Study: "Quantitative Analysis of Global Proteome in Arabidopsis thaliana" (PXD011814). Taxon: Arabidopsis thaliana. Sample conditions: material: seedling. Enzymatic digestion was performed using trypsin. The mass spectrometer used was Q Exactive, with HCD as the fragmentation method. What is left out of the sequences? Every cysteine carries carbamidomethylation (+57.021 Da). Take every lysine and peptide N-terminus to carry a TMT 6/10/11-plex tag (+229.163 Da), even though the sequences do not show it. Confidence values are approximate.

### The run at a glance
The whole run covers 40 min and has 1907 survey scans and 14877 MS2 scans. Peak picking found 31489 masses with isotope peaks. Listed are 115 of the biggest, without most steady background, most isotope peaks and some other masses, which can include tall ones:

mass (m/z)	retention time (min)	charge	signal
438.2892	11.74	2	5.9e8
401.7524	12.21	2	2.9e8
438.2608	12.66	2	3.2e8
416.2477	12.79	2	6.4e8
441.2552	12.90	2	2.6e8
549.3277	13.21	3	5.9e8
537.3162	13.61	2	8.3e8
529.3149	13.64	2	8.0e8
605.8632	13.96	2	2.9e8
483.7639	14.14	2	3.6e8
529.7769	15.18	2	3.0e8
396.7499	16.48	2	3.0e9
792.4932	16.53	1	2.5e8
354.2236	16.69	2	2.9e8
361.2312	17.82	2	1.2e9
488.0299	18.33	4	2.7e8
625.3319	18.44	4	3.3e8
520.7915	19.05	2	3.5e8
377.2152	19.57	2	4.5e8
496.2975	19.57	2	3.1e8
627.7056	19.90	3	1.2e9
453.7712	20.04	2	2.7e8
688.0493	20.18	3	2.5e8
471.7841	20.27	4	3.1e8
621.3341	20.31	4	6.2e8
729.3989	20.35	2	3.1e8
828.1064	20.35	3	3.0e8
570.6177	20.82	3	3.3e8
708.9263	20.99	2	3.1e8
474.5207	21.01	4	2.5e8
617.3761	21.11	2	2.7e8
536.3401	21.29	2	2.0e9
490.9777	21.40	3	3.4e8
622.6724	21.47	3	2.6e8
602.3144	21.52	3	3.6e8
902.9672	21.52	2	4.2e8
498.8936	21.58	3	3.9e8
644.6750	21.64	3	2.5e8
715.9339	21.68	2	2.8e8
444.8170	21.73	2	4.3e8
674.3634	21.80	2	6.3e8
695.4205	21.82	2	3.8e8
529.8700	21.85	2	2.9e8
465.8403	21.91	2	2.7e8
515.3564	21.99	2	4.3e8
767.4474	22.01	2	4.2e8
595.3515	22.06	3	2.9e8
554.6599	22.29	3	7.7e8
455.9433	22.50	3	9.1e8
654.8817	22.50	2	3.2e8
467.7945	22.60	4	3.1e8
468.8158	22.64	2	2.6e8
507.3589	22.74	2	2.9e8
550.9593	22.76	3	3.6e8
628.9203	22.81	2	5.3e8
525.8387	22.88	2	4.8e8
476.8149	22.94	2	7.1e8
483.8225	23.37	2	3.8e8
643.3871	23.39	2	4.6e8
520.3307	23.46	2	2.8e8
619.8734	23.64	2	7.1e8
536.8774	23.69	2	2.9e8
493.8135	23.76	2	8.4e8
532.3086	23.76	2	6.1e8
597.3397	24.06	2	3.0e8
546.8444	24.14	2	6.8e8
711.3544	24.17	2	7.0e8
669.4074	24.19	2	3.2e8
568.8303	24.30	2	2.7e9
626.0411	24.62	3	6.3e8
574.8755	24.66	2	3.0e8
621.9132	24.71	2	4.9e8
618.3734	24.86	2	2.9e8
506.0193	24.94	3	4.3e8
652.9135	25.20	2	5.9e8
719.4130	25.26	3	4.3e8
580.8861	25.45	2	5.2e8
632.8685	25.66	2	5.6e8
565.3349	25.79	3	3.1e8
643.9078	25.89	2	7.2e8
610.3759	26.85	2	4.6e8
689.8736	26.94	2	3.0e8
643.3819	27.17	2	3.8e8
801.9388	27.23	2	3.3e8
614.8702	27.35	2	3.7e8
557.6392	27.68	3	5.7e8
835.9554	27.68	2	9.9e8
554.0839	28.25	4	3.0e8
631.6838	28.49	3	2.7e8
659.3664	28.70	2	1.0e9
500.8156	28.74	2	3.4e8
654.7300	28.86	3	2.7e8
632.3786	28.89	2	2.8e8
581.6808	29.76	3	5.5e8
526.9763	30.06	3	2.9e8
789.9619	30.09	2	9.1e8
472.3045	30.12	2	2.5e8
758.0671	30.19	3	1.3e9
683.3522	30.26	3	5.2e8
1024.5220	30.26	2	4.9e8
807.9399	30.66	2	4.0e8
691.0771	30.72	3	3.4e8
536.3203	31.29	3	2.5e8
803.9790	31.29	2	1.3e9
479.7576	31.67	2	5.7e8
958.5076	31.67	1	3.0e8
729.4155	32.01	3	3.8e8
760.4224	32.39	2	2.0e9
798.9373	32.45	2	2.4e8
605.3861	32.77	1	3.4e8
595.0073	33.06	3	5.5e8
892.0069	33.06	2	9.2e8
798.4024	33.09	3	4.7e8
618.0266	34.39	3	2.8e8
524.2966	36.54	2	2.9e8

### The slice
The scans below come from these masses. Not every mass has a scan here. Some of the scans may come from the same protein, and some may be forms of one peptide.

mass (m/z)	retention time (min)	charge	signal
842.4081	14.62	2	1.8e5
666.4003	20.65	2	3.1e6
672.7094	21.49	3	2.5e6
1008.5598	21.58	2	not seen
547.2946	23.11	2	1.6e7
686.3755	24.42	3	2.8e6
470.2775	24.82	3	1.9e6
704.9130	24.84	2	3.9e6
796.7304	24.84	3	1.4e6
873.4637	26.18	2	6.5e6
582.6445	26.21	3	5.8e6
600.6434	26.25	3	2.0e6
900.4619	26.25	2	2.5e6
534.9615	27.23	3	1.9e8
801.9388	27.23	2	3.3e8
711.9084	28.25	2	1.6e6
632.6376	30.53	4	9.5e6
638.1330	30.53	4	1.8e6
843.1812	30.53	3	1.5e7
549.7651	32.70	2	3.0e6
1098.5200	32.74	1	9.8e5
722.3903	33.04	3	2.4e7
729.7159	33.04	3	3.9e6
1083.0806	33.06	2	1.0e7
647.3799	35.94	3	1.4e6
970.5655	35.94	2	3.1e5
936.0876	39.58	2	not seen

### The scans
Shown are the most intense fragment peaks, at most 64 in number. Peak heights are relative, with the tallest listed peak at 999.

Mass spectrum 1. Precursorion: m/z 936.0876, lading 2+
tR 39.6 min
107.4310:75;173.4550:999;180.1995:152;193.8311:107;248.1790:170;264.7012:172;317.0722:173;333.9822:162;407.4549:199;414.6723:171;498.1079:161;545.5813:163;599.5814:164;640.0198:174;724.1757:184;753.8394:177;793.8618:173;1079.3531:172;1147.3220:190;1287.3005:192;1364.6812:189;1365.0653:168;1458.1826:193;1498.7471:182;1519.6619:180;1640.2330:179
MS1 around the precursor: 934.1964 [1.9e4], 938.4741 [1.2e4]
Identified fragments: no assignments
Best candidate: none found

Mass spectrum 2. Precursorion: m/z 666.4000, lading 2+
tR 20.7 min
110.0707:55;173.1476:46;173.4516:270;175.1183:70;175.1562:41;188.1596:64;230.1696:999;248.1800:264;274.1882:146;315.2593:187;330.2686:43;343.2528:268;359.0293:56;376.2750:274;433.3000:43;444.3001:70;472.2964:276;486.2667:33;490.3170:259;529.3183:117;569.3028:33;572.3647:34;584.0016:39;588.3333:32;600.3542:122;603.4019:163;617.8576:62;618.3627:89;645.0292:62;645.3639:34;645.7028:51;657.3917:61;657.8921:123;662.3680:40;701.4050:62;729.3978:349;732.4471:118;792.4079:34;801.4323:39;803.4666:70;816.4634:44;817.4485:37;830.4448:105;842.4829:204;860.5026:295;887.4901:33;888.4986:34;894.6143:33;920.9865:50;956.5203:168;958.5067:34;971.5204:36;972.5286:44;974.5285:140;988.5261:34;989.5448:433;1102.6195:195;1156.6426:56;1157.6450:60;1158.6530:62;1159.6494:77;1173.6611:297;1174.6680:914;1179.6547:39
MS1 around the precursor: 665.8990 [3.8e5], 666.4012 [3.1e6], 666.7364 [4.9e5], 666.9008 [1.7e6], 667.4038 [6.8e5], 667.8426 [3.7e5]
Identified fragments: 230.17 cleaved tag, 315.26 a1, 343.25 b1, 376.28 y1, 444.30 a2, 472.30 b2, 486.27 y7-H2O(2+), 490.32 y2, 529.32 b3, 600.35 b4, 603.40 y3, 657.39 precursor-H2O(2+), 657.89 precursor-NH3(2+), 701.41 a5, 729.40 b5, 732.45 y4, 842.48 b6, 860.50 y6, 956.52 b7, 989.54 y7
Best candidate: IEGAEINK
Conf.: 70%
Not ruled out: LEGAEINK, 30%
The I/L forms fit the peaks equally well.
Protein: Kinesin-like protein KIN-13A (KIN13A, Q940B8) (or a close relative)

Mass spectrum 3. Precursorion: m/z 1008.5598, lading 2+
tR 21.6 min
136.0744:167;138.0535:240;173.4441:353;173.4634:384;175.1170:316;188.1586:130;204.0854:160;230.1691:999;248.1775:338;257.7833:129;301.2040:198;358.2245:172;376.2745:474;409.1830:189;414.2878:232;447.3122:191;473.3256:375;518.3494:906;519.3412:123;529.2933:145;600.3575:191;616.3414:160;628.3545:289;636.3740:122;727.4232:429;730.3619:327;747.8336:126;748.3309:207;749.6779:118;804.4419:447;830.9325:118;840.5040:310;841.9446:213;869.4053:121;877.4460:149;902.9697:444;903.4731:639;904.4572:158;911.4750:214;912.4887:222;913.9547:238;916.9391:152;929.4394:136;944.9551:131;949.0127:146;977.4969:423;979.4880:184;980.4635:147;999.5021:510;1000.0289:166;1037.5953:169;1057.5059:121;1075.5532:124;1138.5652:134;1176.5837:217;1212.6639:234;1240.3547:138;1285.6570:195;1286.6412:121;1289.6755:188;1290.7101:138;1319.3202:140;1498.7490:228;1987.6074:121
Identified fragments: 230.17 cleaved tag, 358.22 b1, 376.27 y1, 447.31 y2, 518.35 y3, 529.29 b4, 600.36 a5, 616.34 y4-NH3, 628.35 b5, 727.42 b6, 804.44 y7, 840.50 b7, 1000.03 precursor-NH3(2+), 1075.55 y10, 1176.58 y11, 1212.66 b11, 1289.68 y12, 1498.75 b15
Best candidate: QGGGVVITGVDGGGN[Deamidated]AAK
Conf.: 98%
Not ruled out: none in contention
Protein: Rubredoxin family protein (AN1_LOCUS22495, A0A5S9Y595)

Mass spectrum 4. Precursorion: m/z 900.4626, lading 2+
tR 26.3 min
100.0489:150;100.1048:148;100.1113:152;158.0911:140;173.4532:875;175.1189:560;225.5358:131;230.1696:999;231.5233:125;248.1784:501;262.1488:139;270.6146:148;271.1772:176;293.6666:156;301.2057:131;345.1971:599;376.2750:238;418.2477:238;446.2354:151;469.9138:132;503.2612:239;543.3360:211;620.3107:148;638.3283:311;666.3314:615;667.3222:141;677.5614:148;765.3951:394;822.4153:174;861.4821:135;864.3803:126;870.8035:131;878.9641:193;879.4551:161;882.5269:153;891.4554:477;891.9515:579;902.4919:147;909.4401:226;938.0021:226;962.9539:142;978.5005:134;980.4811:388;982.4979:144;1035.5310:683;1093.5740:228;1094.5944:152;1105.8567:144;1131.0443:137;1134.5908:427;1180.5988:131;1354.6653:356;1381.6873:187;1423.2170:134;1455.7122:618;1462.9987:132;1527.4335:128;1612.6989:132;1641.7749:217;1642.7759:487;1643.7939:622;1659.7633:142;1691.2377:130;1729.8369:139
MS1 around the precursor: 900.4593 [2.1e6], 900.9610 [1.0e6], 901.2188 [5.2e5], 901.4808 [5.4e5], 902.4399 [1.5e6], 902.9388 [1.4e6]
Identified fragments: 158.09 y1-NH3, 175.12 y1, 230.17 cleaved tag, 271.18 y2-NH3, 345.20 b1, 418.25 a2, 446.24 y8(2+), 503.26 b3, 620.31 y5, 638.33 a4, 666.33 b4, 765.40 b5, 822.42 b6, 891.46 y8, 891.95 precursor-NH3(2+), 909.44 b7, 978.50 y9, 980.48 b8, 1035.53 y10, 1093.57 b9, 1134.59 y11, 1180.60 b10, 1354.67 y13, 1381.69 b12, 1455.71 y14
Best candidate: DTGYVGSALSSNMIR
Conf.: 99%
Not ruled out: none in contention
Protein: Selenium-binding protein 2 (SBP2, Q93WN0)

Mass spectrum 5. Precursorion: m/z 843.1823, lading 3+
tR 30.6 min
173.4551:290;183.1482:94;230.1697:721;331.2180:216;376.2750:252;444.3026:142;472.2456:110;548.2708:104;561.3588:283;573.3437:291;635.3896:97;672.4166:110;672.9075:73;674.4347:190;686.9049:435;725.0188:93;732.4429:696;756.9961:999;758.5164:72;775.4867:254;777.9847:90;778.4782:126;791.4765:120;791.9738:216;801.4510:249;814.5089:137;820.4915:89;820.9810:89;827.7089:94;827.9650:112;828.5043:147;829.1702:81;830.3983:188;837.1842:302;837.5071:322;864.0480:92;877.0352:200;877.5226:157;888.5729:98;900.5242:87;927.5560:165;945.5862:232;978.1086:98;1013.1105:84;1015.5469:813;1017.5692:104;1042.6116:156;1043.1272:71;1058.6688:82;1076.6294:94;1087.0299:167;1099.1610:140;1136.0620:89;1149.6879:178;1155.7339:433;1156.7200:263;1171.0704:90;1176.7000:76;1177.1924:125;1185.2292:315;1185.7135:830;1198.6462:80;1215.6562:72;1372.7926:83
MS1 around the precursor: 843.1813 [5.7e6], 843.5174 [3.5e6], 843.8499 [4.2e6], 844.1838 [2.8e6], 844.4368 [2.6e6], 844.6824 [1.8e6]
Identified fragments: 230.17 cleaved tag, 331.22 b1, 376.28 y1, 444.30 b2, 561.36 y3, 573.34 b3, 672.42 b4, 674.43 y4, 686.90 b8(2+), 757.00 y10(2+), 775.49 y5, 791.97 b10(2+), 801.45 b5, 814.51 y11(2+), 820.49 b11(2+), 837.18 precursor-H2O(3+), 837.51 precursor-NH3(3+), 864.05 y12(2+), 877.04 b12(2+), 888.57 y6, 900.52 b6, 927.56 b13(2+), 945.59 y7, 978.11 y14(2+), 1015.55 b7, 1042.61 y15(2+), 1058.67 y8, 1076.63 b16(2+), 1099.16 y16(2+), 1155.73 y9, 1372.79 b8
Best candidate: TIEVEVDKPLGLTLGQK
Conf.: 99%
Not ruled out: none in contention
Protein: Rubredoxin family protein (AN1_LOCUS22495, A0A5S9Y595)

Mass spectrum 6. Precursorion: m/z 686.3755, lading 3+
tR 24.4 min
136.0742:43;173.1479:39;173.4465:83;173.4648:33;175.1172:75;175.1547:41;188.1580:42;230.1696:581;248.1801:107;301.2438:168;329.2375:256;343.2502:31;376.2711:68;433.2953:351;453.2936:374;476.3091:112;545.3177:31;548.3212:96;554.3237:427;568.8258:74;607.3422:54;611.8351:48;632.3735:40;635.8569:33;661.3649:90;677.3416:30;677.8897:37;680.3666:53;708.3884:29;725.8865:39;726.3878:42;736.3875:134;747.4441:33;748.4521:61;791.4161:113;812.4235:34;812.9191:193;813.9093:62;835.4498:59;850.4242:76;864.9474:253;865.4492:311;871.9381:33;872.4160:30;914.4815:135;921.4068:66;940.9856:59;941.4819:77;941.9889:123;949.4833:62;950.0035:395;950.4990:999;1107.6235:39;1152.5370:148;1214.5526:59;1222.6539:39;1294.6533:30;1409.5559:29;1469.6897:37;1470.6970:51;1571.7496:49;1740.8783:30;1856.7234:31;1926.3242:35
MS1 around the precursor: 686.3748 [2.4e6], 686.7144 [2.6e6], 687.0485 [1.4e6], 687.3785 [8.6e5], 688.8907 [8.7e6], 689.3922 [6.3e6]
Identified fragments: 230.17 cleaved tag, 301.24 a1, 329.24 b1, 376.27 y1, 433.30 y2, 453.29 y4(2+), 476.31 b2, 545.32 y6-H2O(2+), 548.32 y3, 554.32 y6(2+), 607.34 b3, 611.84 y7(2+), 661.36 y8(2+), 680.37 precursor-H2O(3+), 708.39 a4, 725.89 y9(2+), 726.39 y9(2+) isotope, 736.39 b4, 791.42 y10(2+), 812.92 b10(2+), 835.45 b5, 864.95 y11(2+), 865.45 y11(2+) isotope, 950.50 b6, 1107.62 y6, 1152.54 b8, 1222.65 y7
Best candidate: VFMEVDSDKDGK
Conf.: 99%
Not ruled out: none in contention
Protein: Calcium-binding EF hand family protein (ATEH1, Q9LM78)

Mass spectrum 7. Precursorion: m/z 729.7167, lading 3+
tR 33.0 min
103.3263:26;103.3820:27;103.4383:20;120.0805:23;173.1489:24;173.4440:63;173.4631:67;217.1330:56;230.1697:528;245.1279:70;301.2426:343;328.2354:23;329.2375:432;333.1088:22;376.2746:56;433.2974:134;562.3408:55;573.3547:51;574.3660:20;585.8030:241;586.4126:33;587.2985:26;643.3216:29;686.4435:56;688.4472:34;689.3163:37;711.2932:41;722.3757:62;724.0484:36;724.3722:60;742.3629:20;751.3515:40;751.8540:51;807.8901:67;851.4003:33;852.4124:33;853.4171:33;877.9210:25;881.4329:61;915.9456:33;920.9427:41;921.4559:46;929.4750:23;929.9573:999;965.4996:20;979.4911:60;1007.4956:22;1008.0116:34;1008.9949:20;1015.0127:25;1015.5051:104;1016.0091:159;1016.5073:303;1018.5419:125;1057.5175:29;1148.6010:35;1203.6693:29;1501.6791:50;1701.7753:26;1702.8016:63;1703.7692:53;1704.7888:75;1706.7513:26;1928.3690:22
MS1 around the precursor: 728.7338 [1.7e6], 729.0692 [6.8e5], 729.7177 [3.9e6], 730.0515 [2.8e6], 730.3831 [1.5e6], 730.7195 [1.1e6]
Identified fragments: 120.08 Imm-F, 217.13 int(PF-CO), 230.17 cleaved tag, 245.13 int(PF), 301.24 a1, 329.24 b1, 376.27 y1, 433.30 y2, 562.34 y3, 573.35 b3, 643.32 y9(2+), 686.44 b4, 711.29 int(PFISED[Cation:Na]), 722.38 y4, 724.05 precursor-NH3(3+), 742.36 y11-H2O(2+), 751.35 y11(2+), 751.85 y11(2+) isotope, 807.89 y12(2+), 851.40 y5, 881.43 y13(2+), 920.94 y14-H2O(2+), 921.46 y14-NH3(2+), 929.96 y14(2+), 1148.60 y8, 1501.68 y11
Best candidate: VPFISEDIALECEGK with a sodium ion in place of a proton (+21.982 Da) (unlocalised)
Conf.: 90%
Not ruled out: none in contention
Protein: Photosystem I reaction center subunit N, chloroplastic (PSAN, P49107)

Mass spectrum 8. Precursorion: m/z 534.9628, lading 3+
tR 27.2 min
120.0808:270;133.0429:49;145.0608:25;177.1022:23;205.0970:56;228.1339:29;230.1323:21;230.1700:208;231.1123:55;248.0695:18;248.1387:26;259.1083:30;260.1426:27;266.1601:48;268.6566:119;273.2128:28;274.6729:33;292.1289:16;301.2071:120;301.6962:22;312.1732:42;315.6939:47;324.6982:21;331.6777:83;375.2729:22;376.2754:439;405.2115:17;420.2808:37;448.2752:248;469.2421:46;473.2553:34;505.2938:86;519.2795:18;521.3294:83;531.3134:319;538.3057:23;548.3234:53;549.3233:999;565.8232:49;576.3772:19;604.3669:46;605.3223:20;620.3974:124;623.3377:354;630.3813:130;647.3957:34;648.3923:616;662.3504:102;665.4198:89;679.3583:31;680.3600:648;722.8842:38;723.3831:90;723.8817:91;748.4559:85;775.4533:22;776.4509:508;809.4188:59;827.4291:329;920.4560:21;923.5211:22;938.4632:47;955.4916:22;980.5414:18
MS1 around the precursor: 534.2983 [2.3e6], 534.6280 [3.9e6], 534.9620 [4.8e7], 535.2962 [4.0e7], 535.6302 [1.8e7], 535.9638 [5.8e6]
Identified fragments: 120.08 Imm-F, 133.04 Imm-C(cam), 145.06 int(GS), 177.10 int(FG-CO), 205.10 int(FG), 228.13 int(VQ), 230.17 cleaved tag, 248.07 int(SC), 260.14 y2-NH3(2+), 268.66 y2(2+), 273.21 a1, 292.13 int(FGS), 301.21 b1, 312.17 y3(2+), 331.68 y4-H2O(2+), 376.28 y1, 405.21 y5-H2O(2+), 420.28 a2, 448.28 b2, 469.24 y6-H2O(2+), 519.28 y2-NH3, 521.33 a3, 531.31 b3-H2O, 549.32 b3, 605.32 y3-H2O, 620.40 a4, 623.34 y3, 630.38 b4-H2O, 648.39 b4, 662.35 y4-H2O, 680.36 y4, 748.46 a5, 776.45 b5, 809.42 y5-H2O, 827.43 y5, 923.52 b6, 938.46 y6-NH3, 955.49 y6, 980.54 b7
Best candidate: AFTVQFGSCK
Conf.: 99%
Not ruled out: none in contention
Protein: Photosystem I reaction center subunit N, chloroplastic (PSAN, P49107)

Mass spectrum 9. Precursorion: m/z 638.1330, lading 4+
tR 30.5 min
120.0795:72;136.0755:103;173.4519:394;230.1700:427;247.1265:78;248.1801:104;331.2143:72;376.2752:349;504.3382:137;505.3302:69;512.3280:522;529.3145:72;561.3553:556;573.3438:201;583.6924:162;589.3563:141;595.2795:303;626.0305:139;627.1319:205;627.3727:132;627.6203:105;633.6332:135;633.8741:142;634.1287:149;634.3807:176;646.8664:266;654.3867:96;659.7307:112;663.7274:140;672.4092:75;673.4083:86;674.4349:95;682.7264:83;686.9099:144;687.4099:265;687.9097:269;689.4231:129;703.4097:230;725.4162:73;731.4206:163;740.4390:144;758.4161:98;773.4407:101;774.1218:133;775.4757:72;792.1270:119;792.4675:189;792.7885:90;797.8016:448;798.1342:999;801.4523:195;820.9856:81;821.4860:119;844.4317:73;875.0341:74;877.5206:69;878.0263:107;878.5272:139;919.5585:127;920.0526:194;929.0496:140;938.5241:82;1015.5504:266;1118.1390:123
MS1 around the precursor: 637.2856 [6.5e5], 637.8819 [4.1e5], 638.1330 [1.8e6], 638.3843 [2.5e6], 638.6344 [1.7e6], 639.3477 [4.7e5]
Identified fragments: no assignments
Best candidate: no confident match

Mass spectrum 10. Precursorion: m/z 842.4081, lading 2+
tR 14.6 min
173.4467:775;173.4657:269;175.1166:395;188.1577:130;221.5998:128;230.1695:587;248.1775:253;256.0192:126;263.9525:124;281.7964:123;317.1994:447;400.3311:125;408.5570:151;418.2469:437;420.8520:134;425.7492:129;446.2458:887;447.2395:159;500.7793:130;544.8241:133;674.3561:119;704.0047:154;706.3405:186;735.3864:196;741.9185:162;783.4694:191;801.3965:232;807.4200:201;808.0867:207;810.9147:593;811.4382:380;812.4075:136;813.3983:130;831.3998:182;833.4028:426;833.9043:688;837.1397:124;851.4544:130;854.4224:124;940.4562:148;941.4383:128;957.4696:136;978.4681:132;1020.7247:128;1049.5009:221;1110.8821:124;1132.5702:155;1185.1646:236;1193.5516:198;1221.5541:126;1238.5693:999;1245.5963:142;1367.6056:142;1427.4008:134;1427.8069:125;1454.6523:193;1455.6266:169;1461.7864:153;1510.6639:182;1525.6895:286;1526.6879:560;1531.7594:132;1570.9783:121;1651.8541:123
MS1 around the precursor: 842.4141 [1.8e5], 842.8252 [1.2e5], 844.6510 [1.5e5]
Identified fragments: 175.12 y1, 230.17 cleaved tag, 317.20 b1, 418.25 a2, 446.25 b2, 706.34 y7, 813.40 b6-H2O, 831.40 b6, 833.40 precursor-H2O(2+), 833.90 precursor-NH3(2+), 940.46 y9, 978.47 b7, 1049.50 b8, 1193.55 b10, 1221.55 y12-NH3, 1238.57 y12, 1367.61 y13
Best candidate: SEPNSSFAGSTSQR
Conf.: 99%
Not ruled out: none in contention
Protein: Kinesin-like protein KIN-13A (KIN13A, Q940B8)

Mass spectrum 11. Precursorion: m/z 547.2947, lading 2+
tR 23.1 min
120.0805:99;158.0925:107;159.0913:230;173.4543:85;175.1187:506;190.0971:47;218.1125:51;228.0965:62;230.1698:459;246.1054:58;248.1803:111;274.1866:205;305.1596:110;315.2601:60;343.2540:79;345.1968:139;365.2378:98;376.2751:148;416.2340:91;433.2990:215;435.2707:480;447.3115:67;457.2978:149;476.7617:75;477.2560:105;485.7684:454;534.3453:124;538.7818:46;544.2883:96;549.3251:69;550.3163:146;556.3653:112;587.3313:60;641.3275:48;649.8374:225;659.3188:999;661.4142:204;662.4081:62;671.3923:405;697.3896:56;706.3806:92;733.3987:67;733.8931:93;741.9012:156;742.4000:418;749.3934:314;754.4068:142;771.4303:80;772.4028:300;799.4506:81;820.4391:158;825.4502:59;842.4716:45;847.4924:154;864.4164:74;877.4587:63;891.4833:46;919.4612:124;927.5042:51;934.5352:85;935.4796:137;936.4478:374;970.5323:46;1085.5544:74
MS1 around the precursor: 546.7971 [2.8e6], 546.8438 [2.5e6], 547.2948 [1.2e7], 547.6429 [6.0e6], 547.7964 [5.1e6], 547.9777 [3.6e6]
Identified fragments: 120.08 Imm-F, 158.09 y1-NH3, 175.12 y1, 230.17 cleaved tag, 305.16 y2-NH3, 345.20 b1, 416.23 b2, 435.27 y3, 538.78 precursor-NH3(2+), 544.29 b3, 659.32 b4, 749.39 y6, 772.40 b5
Best candidate: DAQDLFR
Conf.: 98%
Not ruled out: none in contention
Protein: Dolichyl-diphosphooligosaccharide--protein glycosyltransferase subunit DAD1 (DAD1, Q39080)

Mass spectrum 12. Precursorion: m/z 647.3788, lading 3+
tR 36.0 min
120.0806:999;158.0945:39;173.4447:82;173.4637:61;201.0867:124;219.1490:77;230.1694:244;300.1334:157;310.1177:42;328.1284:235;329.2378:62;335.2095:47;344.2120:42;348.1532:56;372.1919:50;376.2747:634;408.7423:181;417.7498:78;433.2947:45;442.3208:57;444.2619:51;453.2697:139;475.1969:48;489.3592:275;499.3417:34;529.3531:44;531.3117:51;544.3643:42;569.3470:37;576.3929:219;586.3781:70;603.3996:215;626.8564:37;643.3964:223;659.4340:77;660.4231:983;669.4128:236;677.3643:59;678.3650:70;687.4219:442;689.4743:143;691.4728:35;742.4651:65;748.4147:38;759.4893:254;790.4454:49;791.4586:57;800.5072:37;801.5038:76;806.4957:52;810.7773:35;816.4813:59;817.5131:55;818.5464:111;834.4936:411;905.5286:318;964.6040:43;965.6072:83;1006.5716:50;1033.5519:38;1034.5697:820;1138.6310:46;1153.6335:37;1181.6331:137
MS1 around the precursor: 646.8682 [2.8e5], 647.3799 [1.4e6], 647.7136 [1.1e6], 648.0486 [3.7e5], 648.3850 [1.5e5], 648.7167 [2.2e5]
Identified fragments: 120.08 Imm-F, 201.09 int(AE), 230.17 cleaved tag, 329.24 b1, 348.15 int(FAE), 376.27 y1, 442.32 b2, 489.36 y2, 529.35 b3, 586.38 b4, 603.40 y3, 643.40 y4-NH3, 660.42 y4, 669.41 b5-H2O, 687.42 b5, 742.47 y5-NH3, 759.49 y5, 806.50 a6, 816.48 b6-H2O, 834.49 b6, 905.53 b7, 1006.57 a8, 1034.57 b8, 1181.63 b9
Best candidate: VLSGTFAEFVGNLK
Conf.: 99%
Not ruled out: none in contention
Protein: hypothetical protein (At3g09210, A0A654F6U1)

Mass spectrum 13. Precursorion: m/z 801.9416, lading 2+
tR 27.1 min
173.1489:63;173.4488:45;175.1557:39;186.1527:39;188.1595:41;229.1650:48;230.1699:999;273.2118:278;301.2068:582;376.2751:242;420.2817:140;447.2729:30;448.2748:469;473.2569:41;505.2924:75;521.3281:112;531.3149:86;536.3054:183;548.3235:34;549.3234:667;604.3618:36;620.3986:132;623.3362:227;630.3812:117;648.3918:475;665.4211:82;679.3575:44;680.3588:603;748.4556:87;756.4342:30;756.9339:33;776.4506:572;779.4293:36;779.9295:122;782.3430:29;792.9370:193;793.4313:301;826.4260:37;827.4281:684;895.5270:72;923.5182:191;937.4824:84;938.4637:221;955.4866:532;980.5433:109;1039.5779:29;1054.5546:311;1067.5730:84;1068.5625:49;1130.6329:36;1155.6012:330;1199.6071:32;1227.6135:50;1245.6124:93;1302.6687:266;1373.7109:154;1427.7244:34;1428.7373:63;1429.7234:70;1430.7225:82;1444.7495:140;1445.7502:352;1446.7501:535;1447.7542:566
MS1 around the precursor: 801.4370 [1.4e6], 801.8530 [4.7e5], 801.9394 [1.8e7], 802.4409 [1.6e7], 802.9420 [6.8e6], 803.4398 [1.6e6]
Same neutral mass as scan 8, at another charge and at about the same time. Recurring here: that scan's b5, b6, b7, y1, y3, y4, y5 and y6.
Identified fragments: 230.17 cleaved tag, 273.21 a1, 301.21 b1, 376.28 y1, 420.28 a2, 448.27 b2, 521.33 a3, 531.31 b3-H2O, 536.31 y2, 549.32 b3, 620.40 a4, 623.34 y3, 630.38 b4-H2O, 648.39 b4, 680.36 y4, 748.46 a5, 776.45 b5, 792.94 precursor-H2O(2+), 793.43 precursor-NH3(2+), 827.43 y5, 895.53 a6, 923.52 b6, 937.48 y6-H2O, 938.46 y6-NH3, 955.49 y6, 980.54 b7, 1039.58 a8, 1054.55 y7, 1067.57 b8, 1155.60 y8, 1302.67 y9
Best candidate: AFTVQFGSCK
Conf.: 99%
Not ruled out: none in contention
Protein: Photosystem I reaction center subunit N, chloroplastic (PSAN, P49107)

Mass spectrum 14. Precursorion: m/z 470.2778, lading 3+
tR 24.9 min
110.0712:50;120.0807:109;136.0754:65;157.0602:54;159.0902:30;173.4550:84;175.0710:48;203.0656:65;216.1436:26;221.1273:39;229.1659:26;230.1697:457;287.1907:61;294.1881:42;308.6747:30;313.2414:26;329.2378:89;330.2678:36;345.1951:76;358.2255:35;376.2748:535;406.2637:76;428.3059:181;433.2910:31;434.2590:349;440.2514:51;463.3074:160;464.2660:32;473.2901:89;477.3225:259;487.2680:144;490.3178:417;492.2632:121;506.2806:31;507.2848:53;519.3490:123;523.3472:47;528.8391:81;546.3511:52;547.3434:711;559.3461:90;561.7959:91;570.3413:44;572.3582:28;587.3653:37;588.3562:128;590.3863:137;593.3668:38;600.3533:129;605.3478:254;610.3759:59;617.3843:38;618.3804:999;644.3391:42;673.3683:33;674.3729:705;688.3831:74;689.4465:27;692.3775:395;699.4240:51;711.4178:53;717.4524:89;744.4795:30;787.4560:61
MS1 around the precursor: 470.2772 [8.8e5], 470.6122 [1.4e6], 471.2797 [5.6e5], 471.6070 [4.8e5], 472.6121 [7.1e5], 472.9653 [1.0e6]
Identified fragments: 120.08 Imm-F, 175.07 int(SD-CO), 203.07 int(SD), 230.17 cleaved tag, 287.19 b1, 376.27 y1, 406.26 a2, 434.26 b2, 473.29 y2-NH3, 490.32 y2, 519.35 a3, 547.34 b3, 590.39 a4, 605.35 y3, 618.38 b4, 674.37 y4-H2O, 692.38 y4, 717.45 b5
Best candidate: GFLAVSDNK
Conf.: 99%
Not ruled out: none in contention
Protein: PsbP-like protein 1, chloroplastic (PPL1, P82538)

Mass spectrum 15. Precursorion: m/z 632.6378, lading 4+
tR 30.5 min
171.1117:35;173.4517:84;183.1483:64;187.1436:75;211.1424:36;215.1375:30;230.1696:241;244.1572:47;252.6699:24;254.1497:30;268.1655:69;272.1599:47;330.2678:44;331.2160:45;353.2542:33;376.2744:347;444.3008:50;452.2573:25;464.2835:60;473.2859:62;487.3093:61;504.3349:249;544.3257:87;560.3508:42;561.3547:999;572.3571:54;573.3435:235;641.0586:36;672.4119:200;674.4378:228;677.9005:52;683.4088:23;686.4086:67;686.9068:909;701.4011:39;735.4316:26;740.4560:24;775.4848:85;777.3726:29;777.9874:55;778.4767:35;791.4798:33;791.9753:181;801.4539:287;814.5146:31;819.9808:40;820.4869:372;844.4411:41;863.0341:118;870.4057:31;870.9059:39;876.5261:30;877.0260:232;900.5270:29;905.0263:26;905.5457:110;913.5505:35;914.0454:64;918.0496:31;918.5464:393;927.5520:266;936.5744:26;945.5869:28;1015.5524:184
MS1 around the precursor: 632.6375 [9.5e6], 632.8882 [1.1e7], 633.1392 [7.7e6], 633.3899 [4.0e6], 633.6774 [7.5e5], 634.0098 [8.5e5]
Same neutral mass as scan 5, at another charge and at about the same time. The peaks in common include scan 5's b12(2+), b13(2+), y1, y3, y4, y5, y7 and y11(2+).
Identified fragments: 171.11 int(LG), 183.15 int(PL-CO), 187.14 int(LT-CO), 211.14 int(PL), 215.14 int(LT), 230.17 cleaved tag, 244.16 y2-NH3(2+), 252.67 y2(2+), 254.15 int(GLT-H2O), 268.17 int(PLG), 272.16 int(GLT), 331.22 b1, 376.27 y1, 444.30 b2, 487.31 y2-NH3, 504.33 y2, 544.33 y3-NH3, 561.35 y3, 572.36 int(VDK), 573.34 b3, 672.41 b4, 674.44 y4, 677.90 b8-H2O(2+), 686.91 b8(2+), 701.40 int(EVDK), 735.43 b9(2+), 775.48 y5, 791.98 b10(2+), 801.45 b5, 814.51 y11(2+), 820.49 b11(2+), 877.03 b12(2+), 900.53 b6, 918.55 b13-H2O(2+), 927.55 b13(2+), 945.59 y7, 1015.55 b7
Best candidate: TIEVEVDKPLGLTLGQK
Conf.: 99%
Not ruled out: none in contention
Protein: Rubredoxin family protein (AN1_LOCUS22495, A0A5S9Y595)

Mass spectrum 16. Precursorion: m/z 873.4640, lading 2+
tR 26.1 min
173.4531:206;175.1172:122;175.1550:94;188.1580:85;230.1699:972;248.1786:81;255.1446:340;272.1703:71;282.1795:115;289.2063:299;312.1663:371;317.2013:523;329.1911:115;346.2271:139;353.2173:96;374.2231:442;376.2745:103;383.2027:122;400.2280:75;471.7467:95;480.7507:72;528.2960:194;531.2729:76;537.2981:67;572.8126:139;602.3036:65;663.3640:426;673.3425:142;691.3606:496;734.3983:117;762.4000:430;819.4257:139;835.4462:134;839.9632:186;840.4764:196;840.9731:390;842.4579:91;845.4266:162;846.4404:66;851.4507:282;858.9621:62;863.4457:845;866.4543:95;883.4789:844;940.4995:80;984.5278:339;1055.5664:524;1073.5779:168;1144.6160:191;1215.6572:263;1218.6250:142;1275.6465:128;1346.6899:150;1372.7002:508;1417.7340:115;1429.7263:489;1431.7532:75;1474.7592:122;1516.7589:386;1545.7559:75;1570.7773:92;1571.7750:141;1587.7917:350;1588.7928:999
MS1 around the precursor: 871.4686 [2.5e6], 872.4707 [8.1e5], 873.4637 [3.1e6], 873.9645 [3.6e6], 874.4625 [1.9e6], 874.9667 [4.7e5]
Identified fragments: 175.12 y1, 230.17 cleaved tag, 255.14 y2-NH3, 272.17 y2, 282.18 int(PLA), 289.21 a1, 312.17 y3-NH3, 317.20 b1, 329.19 y3, 346.23 a2, 353.22 int(PLAA), 374.22 b2, 383.20 y4-NH3, 400.23 y4, 528.30 b4, 531.27 y5, 602.30 y6, 663.36 a5, 673.34 y7, 691.36 b5, 734.40 a6, 762.40 b6, 835.45 a7, 845.43 b7-H2O, 863.45 b7, 866.45 y9-NH3, 883.48 y9, 984.53 y10, 1055.57 y11, 1073.58 b9, 1144.62 b10, 1215.66 b11, 1218.63 y12, 1275.65 y13, 1346.69 b12, 1372.70 y14, 1417.73 b13, 1429.73 y15, 1474.76 b14
Best candidate: SGPGYATPLAAMAGPR
Conf.: 99%
Not ruled out: none in contention
Protein: Selenium-binding protein 2 (SBP2, Q93WN0)

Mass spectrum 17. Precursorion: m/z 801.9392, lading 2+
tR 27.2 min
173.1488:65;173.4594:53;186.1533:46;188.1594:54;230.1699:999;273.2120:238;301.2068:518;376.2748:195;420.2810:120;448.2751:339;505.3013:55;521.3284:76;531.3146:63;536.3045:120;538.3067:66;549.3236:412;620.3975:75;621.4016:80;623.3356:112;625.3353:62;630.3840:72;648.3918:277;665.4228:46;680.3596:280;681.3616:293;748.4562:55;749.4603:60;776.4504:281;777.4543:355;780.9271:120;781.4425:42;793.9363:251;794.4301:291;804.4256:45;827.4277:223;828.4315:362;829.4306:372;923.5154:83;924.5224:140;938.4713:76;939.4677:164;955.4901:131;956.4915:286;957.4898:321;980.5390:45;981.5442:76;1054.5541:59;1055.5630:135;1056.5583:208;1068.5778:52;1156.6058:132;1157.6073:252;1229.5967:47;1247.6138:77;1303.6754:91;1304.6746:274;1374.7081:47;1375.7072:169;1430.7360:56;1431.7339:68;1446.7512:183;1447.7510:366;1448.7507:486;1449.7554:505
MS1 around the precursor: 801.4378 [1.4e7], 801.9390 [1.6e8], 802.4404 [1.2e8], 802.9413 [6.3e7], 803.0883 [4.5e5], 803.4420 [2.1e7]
The same neutral mass as scan 8, at another charge and at about the same time. Recurring here: that scan's b5, b6, b7, y1, y3, y4, y5 and y6.
Identified fragments: 230.17 cleaved tag, 273.21 a1, 301.21 b1, 376.27 y1, 420.28 a2, 448.28 b2, 521.33 a3, 531.31 b3-H2O, 536.30 y2, 549.32 b3, 620.40 a4, 623.34 y3, 630.38 b4-H2O, 648.39 b4, 680.36 y4, 748.46 a5, 776.45 b5, 827.43 y5, 923.52 b6, 955.49 y6, 980.54 b7, 1054.55 y7
Best candidate: AFTVQFGSCK
Conf.: 99%
Not ruled out: none in contention
Protein: Photosystem I reaction center subunit N, chloroplastic (PSAN, P49107)

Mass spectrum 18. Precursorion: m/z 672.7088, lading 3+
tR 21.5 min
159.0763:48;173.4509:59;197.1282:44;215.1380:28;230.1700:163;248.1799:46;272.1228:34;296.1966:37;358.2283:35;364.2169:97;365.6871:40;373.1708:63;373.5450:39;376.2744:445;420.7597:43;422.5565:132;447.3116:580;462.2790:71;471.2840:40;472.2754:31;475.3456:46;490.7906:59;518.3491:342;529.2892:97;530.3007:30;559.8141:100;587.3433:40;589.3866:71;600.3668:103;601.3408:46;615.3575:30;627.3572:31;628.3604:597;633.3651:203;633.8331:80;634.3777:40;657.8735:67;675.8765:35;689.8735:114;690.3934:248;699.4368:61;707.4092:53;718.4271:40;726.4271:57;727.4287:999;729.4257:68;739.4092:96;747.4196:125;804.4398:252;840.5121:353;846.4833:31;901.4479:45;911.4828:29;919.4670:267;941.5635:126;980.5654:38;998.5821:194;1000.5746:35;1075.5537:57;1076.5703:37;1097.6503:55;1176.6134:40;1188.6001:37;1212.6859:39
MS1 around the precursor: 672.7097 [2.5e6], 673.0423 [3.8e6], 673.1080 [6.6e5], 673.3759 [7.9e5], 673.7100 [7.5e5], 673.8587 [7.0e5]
Same neutral mass as scan 3, at another charge and at about the same time. Recurring here: that scan's b6, b7, b11, y1, y2, y3, y7 and y10.
Identified fragments: 159.08 int(TG), 197.13 int(IT-H2O), 215.14 int(IT), 230.17 cleaved tag, 272.12 int(GVD), 358.23 b1, 373.17 int(TGVD), 376.27 y1, 447.31 y2, 472.28 b3, 518.35 y3, 529.29 b4, 600.37 a5, 628.36 b5, 690.39 y5, 699.44 a6, 727.43 b6, 747.42 y6, 804.44 y7, 840.51 b7, 901.45 y8-H2O, 919.47 y8, 941.56 b8, 980.57 b9-H2O, 998.58 b9, 1075.55 y10, 1097.65 b10, 1176.61 y11, 1212.69 b11
Best candidate: QGGGVVITGVDGGGN[Deamidated]AAK
Conf.: 98%
Not ruled out: none in contention
Protein: Rubredoxin family protein (AN1_LOCUS22495, A0A5S9Y595)

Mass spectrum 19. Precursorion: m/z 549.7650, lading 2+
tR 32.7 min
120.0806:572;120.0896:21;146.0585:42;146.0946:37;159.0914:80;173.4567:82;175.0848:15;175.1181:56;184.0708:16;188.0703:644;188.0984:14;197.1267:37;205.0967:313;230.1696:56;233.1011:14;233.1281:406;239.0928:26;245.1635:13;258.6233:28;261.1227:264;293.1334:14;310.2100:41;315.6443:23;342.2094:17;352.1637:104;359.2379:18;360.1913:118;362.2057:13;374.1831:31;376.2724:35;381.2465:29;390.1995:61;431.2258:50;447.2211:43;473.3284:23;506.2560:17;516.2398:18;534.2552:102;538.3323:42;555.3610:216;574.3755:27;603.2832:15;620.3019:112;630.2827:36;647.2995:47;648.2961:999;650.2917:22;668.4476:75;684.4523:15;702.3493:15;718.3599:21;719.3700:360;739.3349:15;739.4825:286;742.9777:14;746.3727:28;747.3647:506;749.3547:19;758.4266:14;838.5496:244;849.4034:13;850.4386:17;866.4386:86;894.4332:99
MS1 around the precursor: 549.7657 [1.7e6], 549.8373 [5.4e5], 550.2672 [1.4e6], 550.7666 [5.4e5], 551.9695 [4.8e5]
Identified fragments: 120.08 Imm-F, 159.09 Imm-W, 205.10 y1, 230.17 cleaved tag, 352.16 y2, 362.21 a1, 390.20 b1, 447.22 b2, 506.26 a3, 516.24 b3-H2O, 534.26 b3, 620.30 a4, 630.28 b4-H2O, 648.30 b4, 719.37 a5, 747.36 b5, 866.44 a6, 894.43 b6
Best candidate: CGSNVFW
Conf.: 98%
Not ruled out: none in contention
Protein: Photosystem I reaction center subunit N, chloroplastic (PSAN, P49107)

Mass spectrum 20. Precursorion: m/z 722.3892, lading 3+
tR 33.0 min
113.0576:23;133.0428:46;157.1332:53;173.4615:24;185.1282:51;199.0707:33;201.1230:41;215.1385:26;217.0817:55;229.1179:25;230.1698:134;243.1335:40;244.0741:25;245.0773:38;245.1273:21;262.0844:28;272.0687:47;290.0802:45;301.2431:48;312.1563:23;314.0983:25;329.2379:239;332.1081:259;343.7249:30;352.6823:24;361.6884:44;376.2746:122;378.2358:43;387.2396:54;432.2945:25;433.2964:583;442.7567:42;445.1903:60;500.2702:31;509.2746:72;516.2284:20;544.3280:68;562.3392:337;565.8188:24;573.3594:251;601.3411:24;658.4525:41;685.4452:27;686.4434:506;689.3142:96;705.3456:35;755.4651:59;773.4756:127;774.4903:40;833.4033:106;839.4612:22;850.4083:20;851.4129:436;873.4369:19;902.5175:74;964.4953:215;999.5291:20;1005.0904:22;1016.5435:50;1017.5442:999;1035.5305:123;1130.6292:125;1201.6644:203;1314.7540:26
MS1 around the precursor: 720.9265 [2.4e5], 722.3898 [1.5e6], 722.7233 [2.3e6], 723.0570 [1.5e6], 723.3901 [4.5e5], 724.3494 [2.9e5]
Relative to scan 7, the neutral mass is about 21.98 Da lighter. The peaks in common include that scan's b1, b3, b4, y1, y2, y3 and y5.
Identified fragments: 133.04 Imm-C(cam), 157.13 int(IA-CO), 185.13 int(IA), 199.07 int(SE-H2O), 201.12 int(IS), 215.14 int(LE-CO), 217.08 int(SE), 229.12 int(DI), 230.17 cleaved tag, 243.13 int(LE), 245.08 int(ED), 245.13 int(PF), 262.08 int(EC-CO), 272.07 int(EC-H2O), 290.08 int(EC), 301.24 a1, 314.10 int(SED-H2O), 329.24 b1, 332.11 int(SED), 352.68 y4-H2O(2+), 361.69 y4(2+), 376.27 y1, 433.30 y2, 445.19 int(ISED), 544.33 y3-H2O, 562.34 y3, 573.36 b3, 658.45 a4, 686.44 b4, 689.31 int(PFISED), 705.35 y4-NH3, 755.47 b5-H2O, 773.48 b5, 833.40 y5-H2O, 851.41 y5, 902.52 b6, 964.50 y6, 999.53 b7-H2O, 1017.54 b7, 1035.53 y7, 1130.63 b8, 1201.66 b9, 1314.75 b10
Best candidate: VPFISEDIALECEGK
Conf.: 99%
Not ruled out: none in contention
Protein: Photosystem I reaction center subunit N, chloroplastic (PSAN, P49107)

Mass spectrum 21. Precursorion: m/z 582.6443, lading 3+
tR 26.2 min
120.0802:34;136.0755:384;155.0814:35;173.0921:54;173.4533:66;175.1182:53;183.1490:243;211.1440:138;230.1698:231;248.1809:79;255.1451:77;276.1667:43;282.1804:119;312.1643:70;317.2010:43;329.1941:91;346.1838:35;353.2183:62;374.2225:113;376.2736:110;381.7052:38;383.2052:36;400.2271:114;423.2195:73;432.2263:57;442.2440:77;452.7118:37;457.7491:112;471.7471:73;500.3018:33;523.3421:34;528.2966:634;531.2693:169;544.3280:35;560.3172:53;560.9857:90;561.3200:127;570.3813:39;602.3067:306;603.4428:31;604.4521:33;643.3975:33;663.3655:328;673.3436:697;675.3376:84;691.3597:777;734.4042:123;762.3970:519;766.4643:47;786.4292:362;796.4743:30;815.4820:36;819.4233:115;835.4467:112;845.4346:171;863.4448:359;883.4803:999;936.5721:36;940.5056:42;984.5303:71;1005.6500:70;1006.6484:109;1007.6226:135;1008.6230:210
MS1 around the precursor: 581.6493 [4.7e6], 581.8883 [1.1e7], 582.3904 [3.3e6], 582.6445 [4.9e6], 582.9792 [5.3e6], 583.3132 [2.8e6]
The same neutral mass as scan 16, in a different charge state and at about the same time. The peaks in common include that scan's y1, y3, y4, y5, y6, y7, y9 and y10.
Identified fragments: 136.08 Imm-Y, 155.08 int(GP), 173.09 int(AT), 175.12 y1, 183.15 int(PL-CO), 211.14 int(PL), 230.17 cleaved tag, 255.15 y2-NH3, 282.18 int(PLA), 312.16 y3-NH3, 317.20 b1, 329.19 y3, 353.22 int(PLAA), 374.22 b2, 383.21 y4-NH3, 400.23 y4, 442.24 y9(2+), 500.30 a4, 528.30 b4, 531.27 y5, 602.31 y6, 663.37 a5, 673.34 y7, 691.36 b5, 734.40 a6, 762.40 b6, 786.43 y8, 835.45 a7, 845.43 b7-H2O, 863.44 b7, 883.48 y9, 984.53 y10
Best candidate: SGPGYATPLAAMAGPR
Conf.: 99%
Not ruled out: none in contention
Protein: Selenium-binding protein 2 (SBP2, Q93WN0)

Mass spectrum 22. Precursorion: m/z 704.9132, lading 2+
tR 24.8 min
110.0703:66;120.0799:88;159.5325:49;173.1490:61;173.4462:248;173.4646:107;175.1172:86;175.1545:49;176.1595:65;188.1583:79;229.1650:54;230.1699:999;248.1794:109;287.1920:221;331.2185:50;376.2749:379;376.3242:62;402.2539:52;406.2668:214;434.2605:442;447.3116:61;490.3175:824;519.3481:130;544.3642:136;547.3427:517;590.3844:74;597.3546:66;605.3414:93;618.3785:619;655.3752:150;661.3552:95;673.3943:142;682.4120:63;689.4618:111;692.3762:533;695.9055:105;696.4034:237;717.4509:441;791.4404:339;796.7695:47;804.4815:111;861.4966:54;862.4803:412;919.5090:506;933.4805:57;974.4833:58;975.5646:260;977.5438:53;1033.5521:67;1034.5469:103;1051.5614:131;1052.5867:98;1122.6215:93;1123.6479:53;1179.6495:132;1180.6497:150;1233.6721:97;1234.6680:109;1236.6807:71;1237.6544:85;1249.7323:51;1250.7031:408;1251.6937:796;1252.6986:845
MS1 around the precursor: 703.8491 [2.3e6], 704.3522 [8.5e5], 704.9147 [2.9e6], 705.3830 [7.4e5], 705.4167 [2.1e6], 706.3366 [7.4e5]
Same neutral mass as scan 14, at another charge and at about the same time. The peaks in common include that scan's b2, b3, b4, b5, y1, y2, y3 and y4.
Identified fragments: 120.08 Imm-F, 230.17 cleaved tag, 287.19 b1, 376.27 y1, 406.27 a2, 434.26 b2, 490.32 y2, 519.35 a3, 547.34 b3, 590.38 a4, 605.34 y3, 618.38 b4, 692.38 y4, 695.91 precursor-H2O(2+), 696.40 precursor-NH3(2+), 717.45 b5, 791.44 y5, 804.48 b6, 862.48 y6, 919.51 b7, 975.56 y7, 1033.55 b8, 1122.62 y8
Best candidate: GFLAVSDNK
Conf.: 99%
Not ruled out: none in contention
Protein: PsbP-like protein 1, chloroplastic (PPL1, P82538)

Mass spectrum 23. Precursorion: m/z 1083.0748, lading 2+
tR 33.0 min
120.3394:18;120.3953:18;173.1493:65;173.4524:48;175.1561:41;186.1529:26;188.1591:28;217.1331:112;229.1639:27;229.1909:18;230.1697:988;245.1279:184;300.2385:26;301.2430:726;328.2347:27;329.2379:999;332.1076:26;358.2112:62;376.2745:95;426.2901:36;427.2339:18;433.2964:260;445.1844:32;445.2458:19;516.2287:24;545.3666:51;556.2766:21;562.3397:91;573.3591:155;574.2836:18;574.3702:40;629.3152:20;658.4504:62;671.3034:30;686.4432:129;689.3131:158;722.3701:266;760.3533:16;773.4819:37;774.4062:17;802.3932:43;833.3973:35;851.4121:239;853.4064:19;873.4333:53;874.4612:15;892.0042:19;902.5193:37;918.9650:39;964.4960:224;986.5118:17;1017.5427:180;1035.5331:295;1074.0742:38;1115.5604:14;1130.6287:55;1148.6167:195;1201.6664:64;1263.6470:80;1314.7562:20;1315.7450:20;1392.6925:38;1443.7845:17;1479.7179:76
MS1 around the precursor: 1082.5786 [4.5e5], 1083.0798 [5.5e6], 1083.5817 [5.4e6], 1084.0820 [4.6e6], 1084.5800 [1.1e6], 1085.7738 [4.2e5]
The same neutral mass as scan 20, at another charge and at about the same time. The peaks in common include that scan's b9, b10, y1, y2, y3, y5, y6 and y7.
Identified fragments: 217.13 int(PF-CO), 230.17 cleaved tag, 245.13 int(PF), 301.24 a1, 329.24 b1, 332.11 int(SED), 358.21 int(PFI), 376.27 y1, 426.29 b2, 433.30 y2, 445.25 int(PFIS), 545.37 a3, 562.34 y3, 573.36 b3, 574.28 int(PFISE), 658.45 a4, 686.44 b4, 689.31 int(PFISED), 722.37 y4, 773.48 b5, 833.40 y5-H2O, 851.41 y5, 902.52 b6, 918.97 y14(2+), 964.50 y6, 1017.54 b7, 1035.53 y7, 1074.07 precursor-H2O(2+), 1130.63 b8, 1148.62 y8, 1201.67 b9, 1263.65 y9, 1314.76 b10, 1392.69 y10, 1443.78 b11, 1479.72 y11
Best candidate: VPFISEDIALECEGK
Conf.: 90%
Not ruled out: none in contention
Protein: Photosystem I reaction center subunit N, chloroplastic (PSAN, P49107)

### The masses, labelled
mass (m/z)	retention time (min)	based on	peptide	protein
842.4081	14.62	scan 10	SEPNSSFAGSTSQR	KIN13A
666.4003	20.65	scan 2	IEGAEINK (I or L uncertain)	KIN13A (or a close relative)
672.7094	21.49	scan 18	QGGGVVITGVDGGGN[Deamidated]AAK	Rubredoxin family protein (A0A5S9Y595)
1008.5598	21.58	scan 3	QGGGVVITGVDGGGN[Deamidated]AAK	Rubredoxin family protein (A0A5S9Y595)
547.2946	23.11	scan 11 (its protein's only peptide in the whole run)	DAQDLFR	DAD1 (rests on one peptide)
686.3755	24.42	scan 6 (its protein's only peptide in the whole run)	VFMEVDSDKDGK	ATEH1 (rests on one peptide)
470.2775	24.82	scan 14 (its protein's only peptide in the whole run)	GFLAVSDNK	PPL1 (rests on one peptide)
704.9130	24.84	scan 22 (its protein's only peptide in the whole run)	GFLAVSDNK	PPL1 (rests on one peptide)
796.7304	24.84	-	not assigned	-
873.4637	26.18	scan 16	SGPGYATPLAAMAGPR	SBP2
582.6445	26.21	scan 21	SGPGYATPLAAMAGPR	SBP2
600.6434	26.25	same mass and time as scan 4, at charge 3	DTGYVGSALSSNMIR	SBP2
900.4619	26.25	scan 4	DTGYVGSALSSNMIR	SBP2
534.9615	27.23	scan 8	AFTVQFGSCK	PSAN
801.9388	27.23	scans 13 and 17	AFTVQFGSCK	PSAN
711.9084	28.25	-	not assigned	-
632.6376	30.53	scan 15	TIEVEVDKPLGLTLGQK	Rubredoxin family protein (A0A5S9Y595)
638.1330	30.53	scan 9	not assigned	-
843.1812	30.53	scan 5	TIEVEVDKPLGLTLGQK	Rubredoxin family protein (A0A5S9Y595)
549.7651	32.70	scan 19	CGSNVFW	PSAN
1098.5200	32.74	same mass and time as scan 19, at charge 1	CGSNVFW	PSAN
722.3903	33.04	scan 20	VPFISEDIALECEGK	PSAN
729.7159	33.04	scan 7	VPFISEDIALECEGK, carrying a sodium ion in place of a proton (+21.982 Da) at an undetermined site	PSAN
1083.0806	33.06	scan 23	VPFISEDIALECEGK	PSAN
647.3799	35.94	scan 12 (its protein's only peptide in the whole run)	VLSGTFAEFVGNLK	hypothetical protein (A0A654F6U1) (rests on one peptide)
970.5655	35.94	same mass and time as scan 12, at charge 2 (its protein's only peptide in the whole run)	VLSGTFAEFVGNLK	hypothetical protein (A0A654F6U1) (rests on one peptide)
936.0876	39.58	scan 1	not assigned	-

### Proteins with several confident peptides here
- Scans 2 and 10: 2 peptides of Kinesin-like protein KIN-13A (KIN13A, Q940B8). These scans cover residues 450-457 and 610-623 of its 794 residues. 1 of the peptides could also come from a close relative.
- Scans 3, 5, 15 and 18: 2 peptides of Rubredoxin family protein (AN1_LOCUS22495, A0A5S9Y595). These scans cover residues 85-119 of its 271 residues.
- Scans 4, 16 and 21: 2 peptides of Selenium-binding protein 2 (SBP2, Q93WN0). These scans cover residues 22-37 and 277-291 of its 487 residues.
- Scans 7, 8, 13, 17, 19, 20 and 23: 3 peptides of Photosystem I reaction center subunit N, chloroplastic (PSAN, P49107). These scans cover residues 118-127, 144-158 and 163-169 of its 171 residues.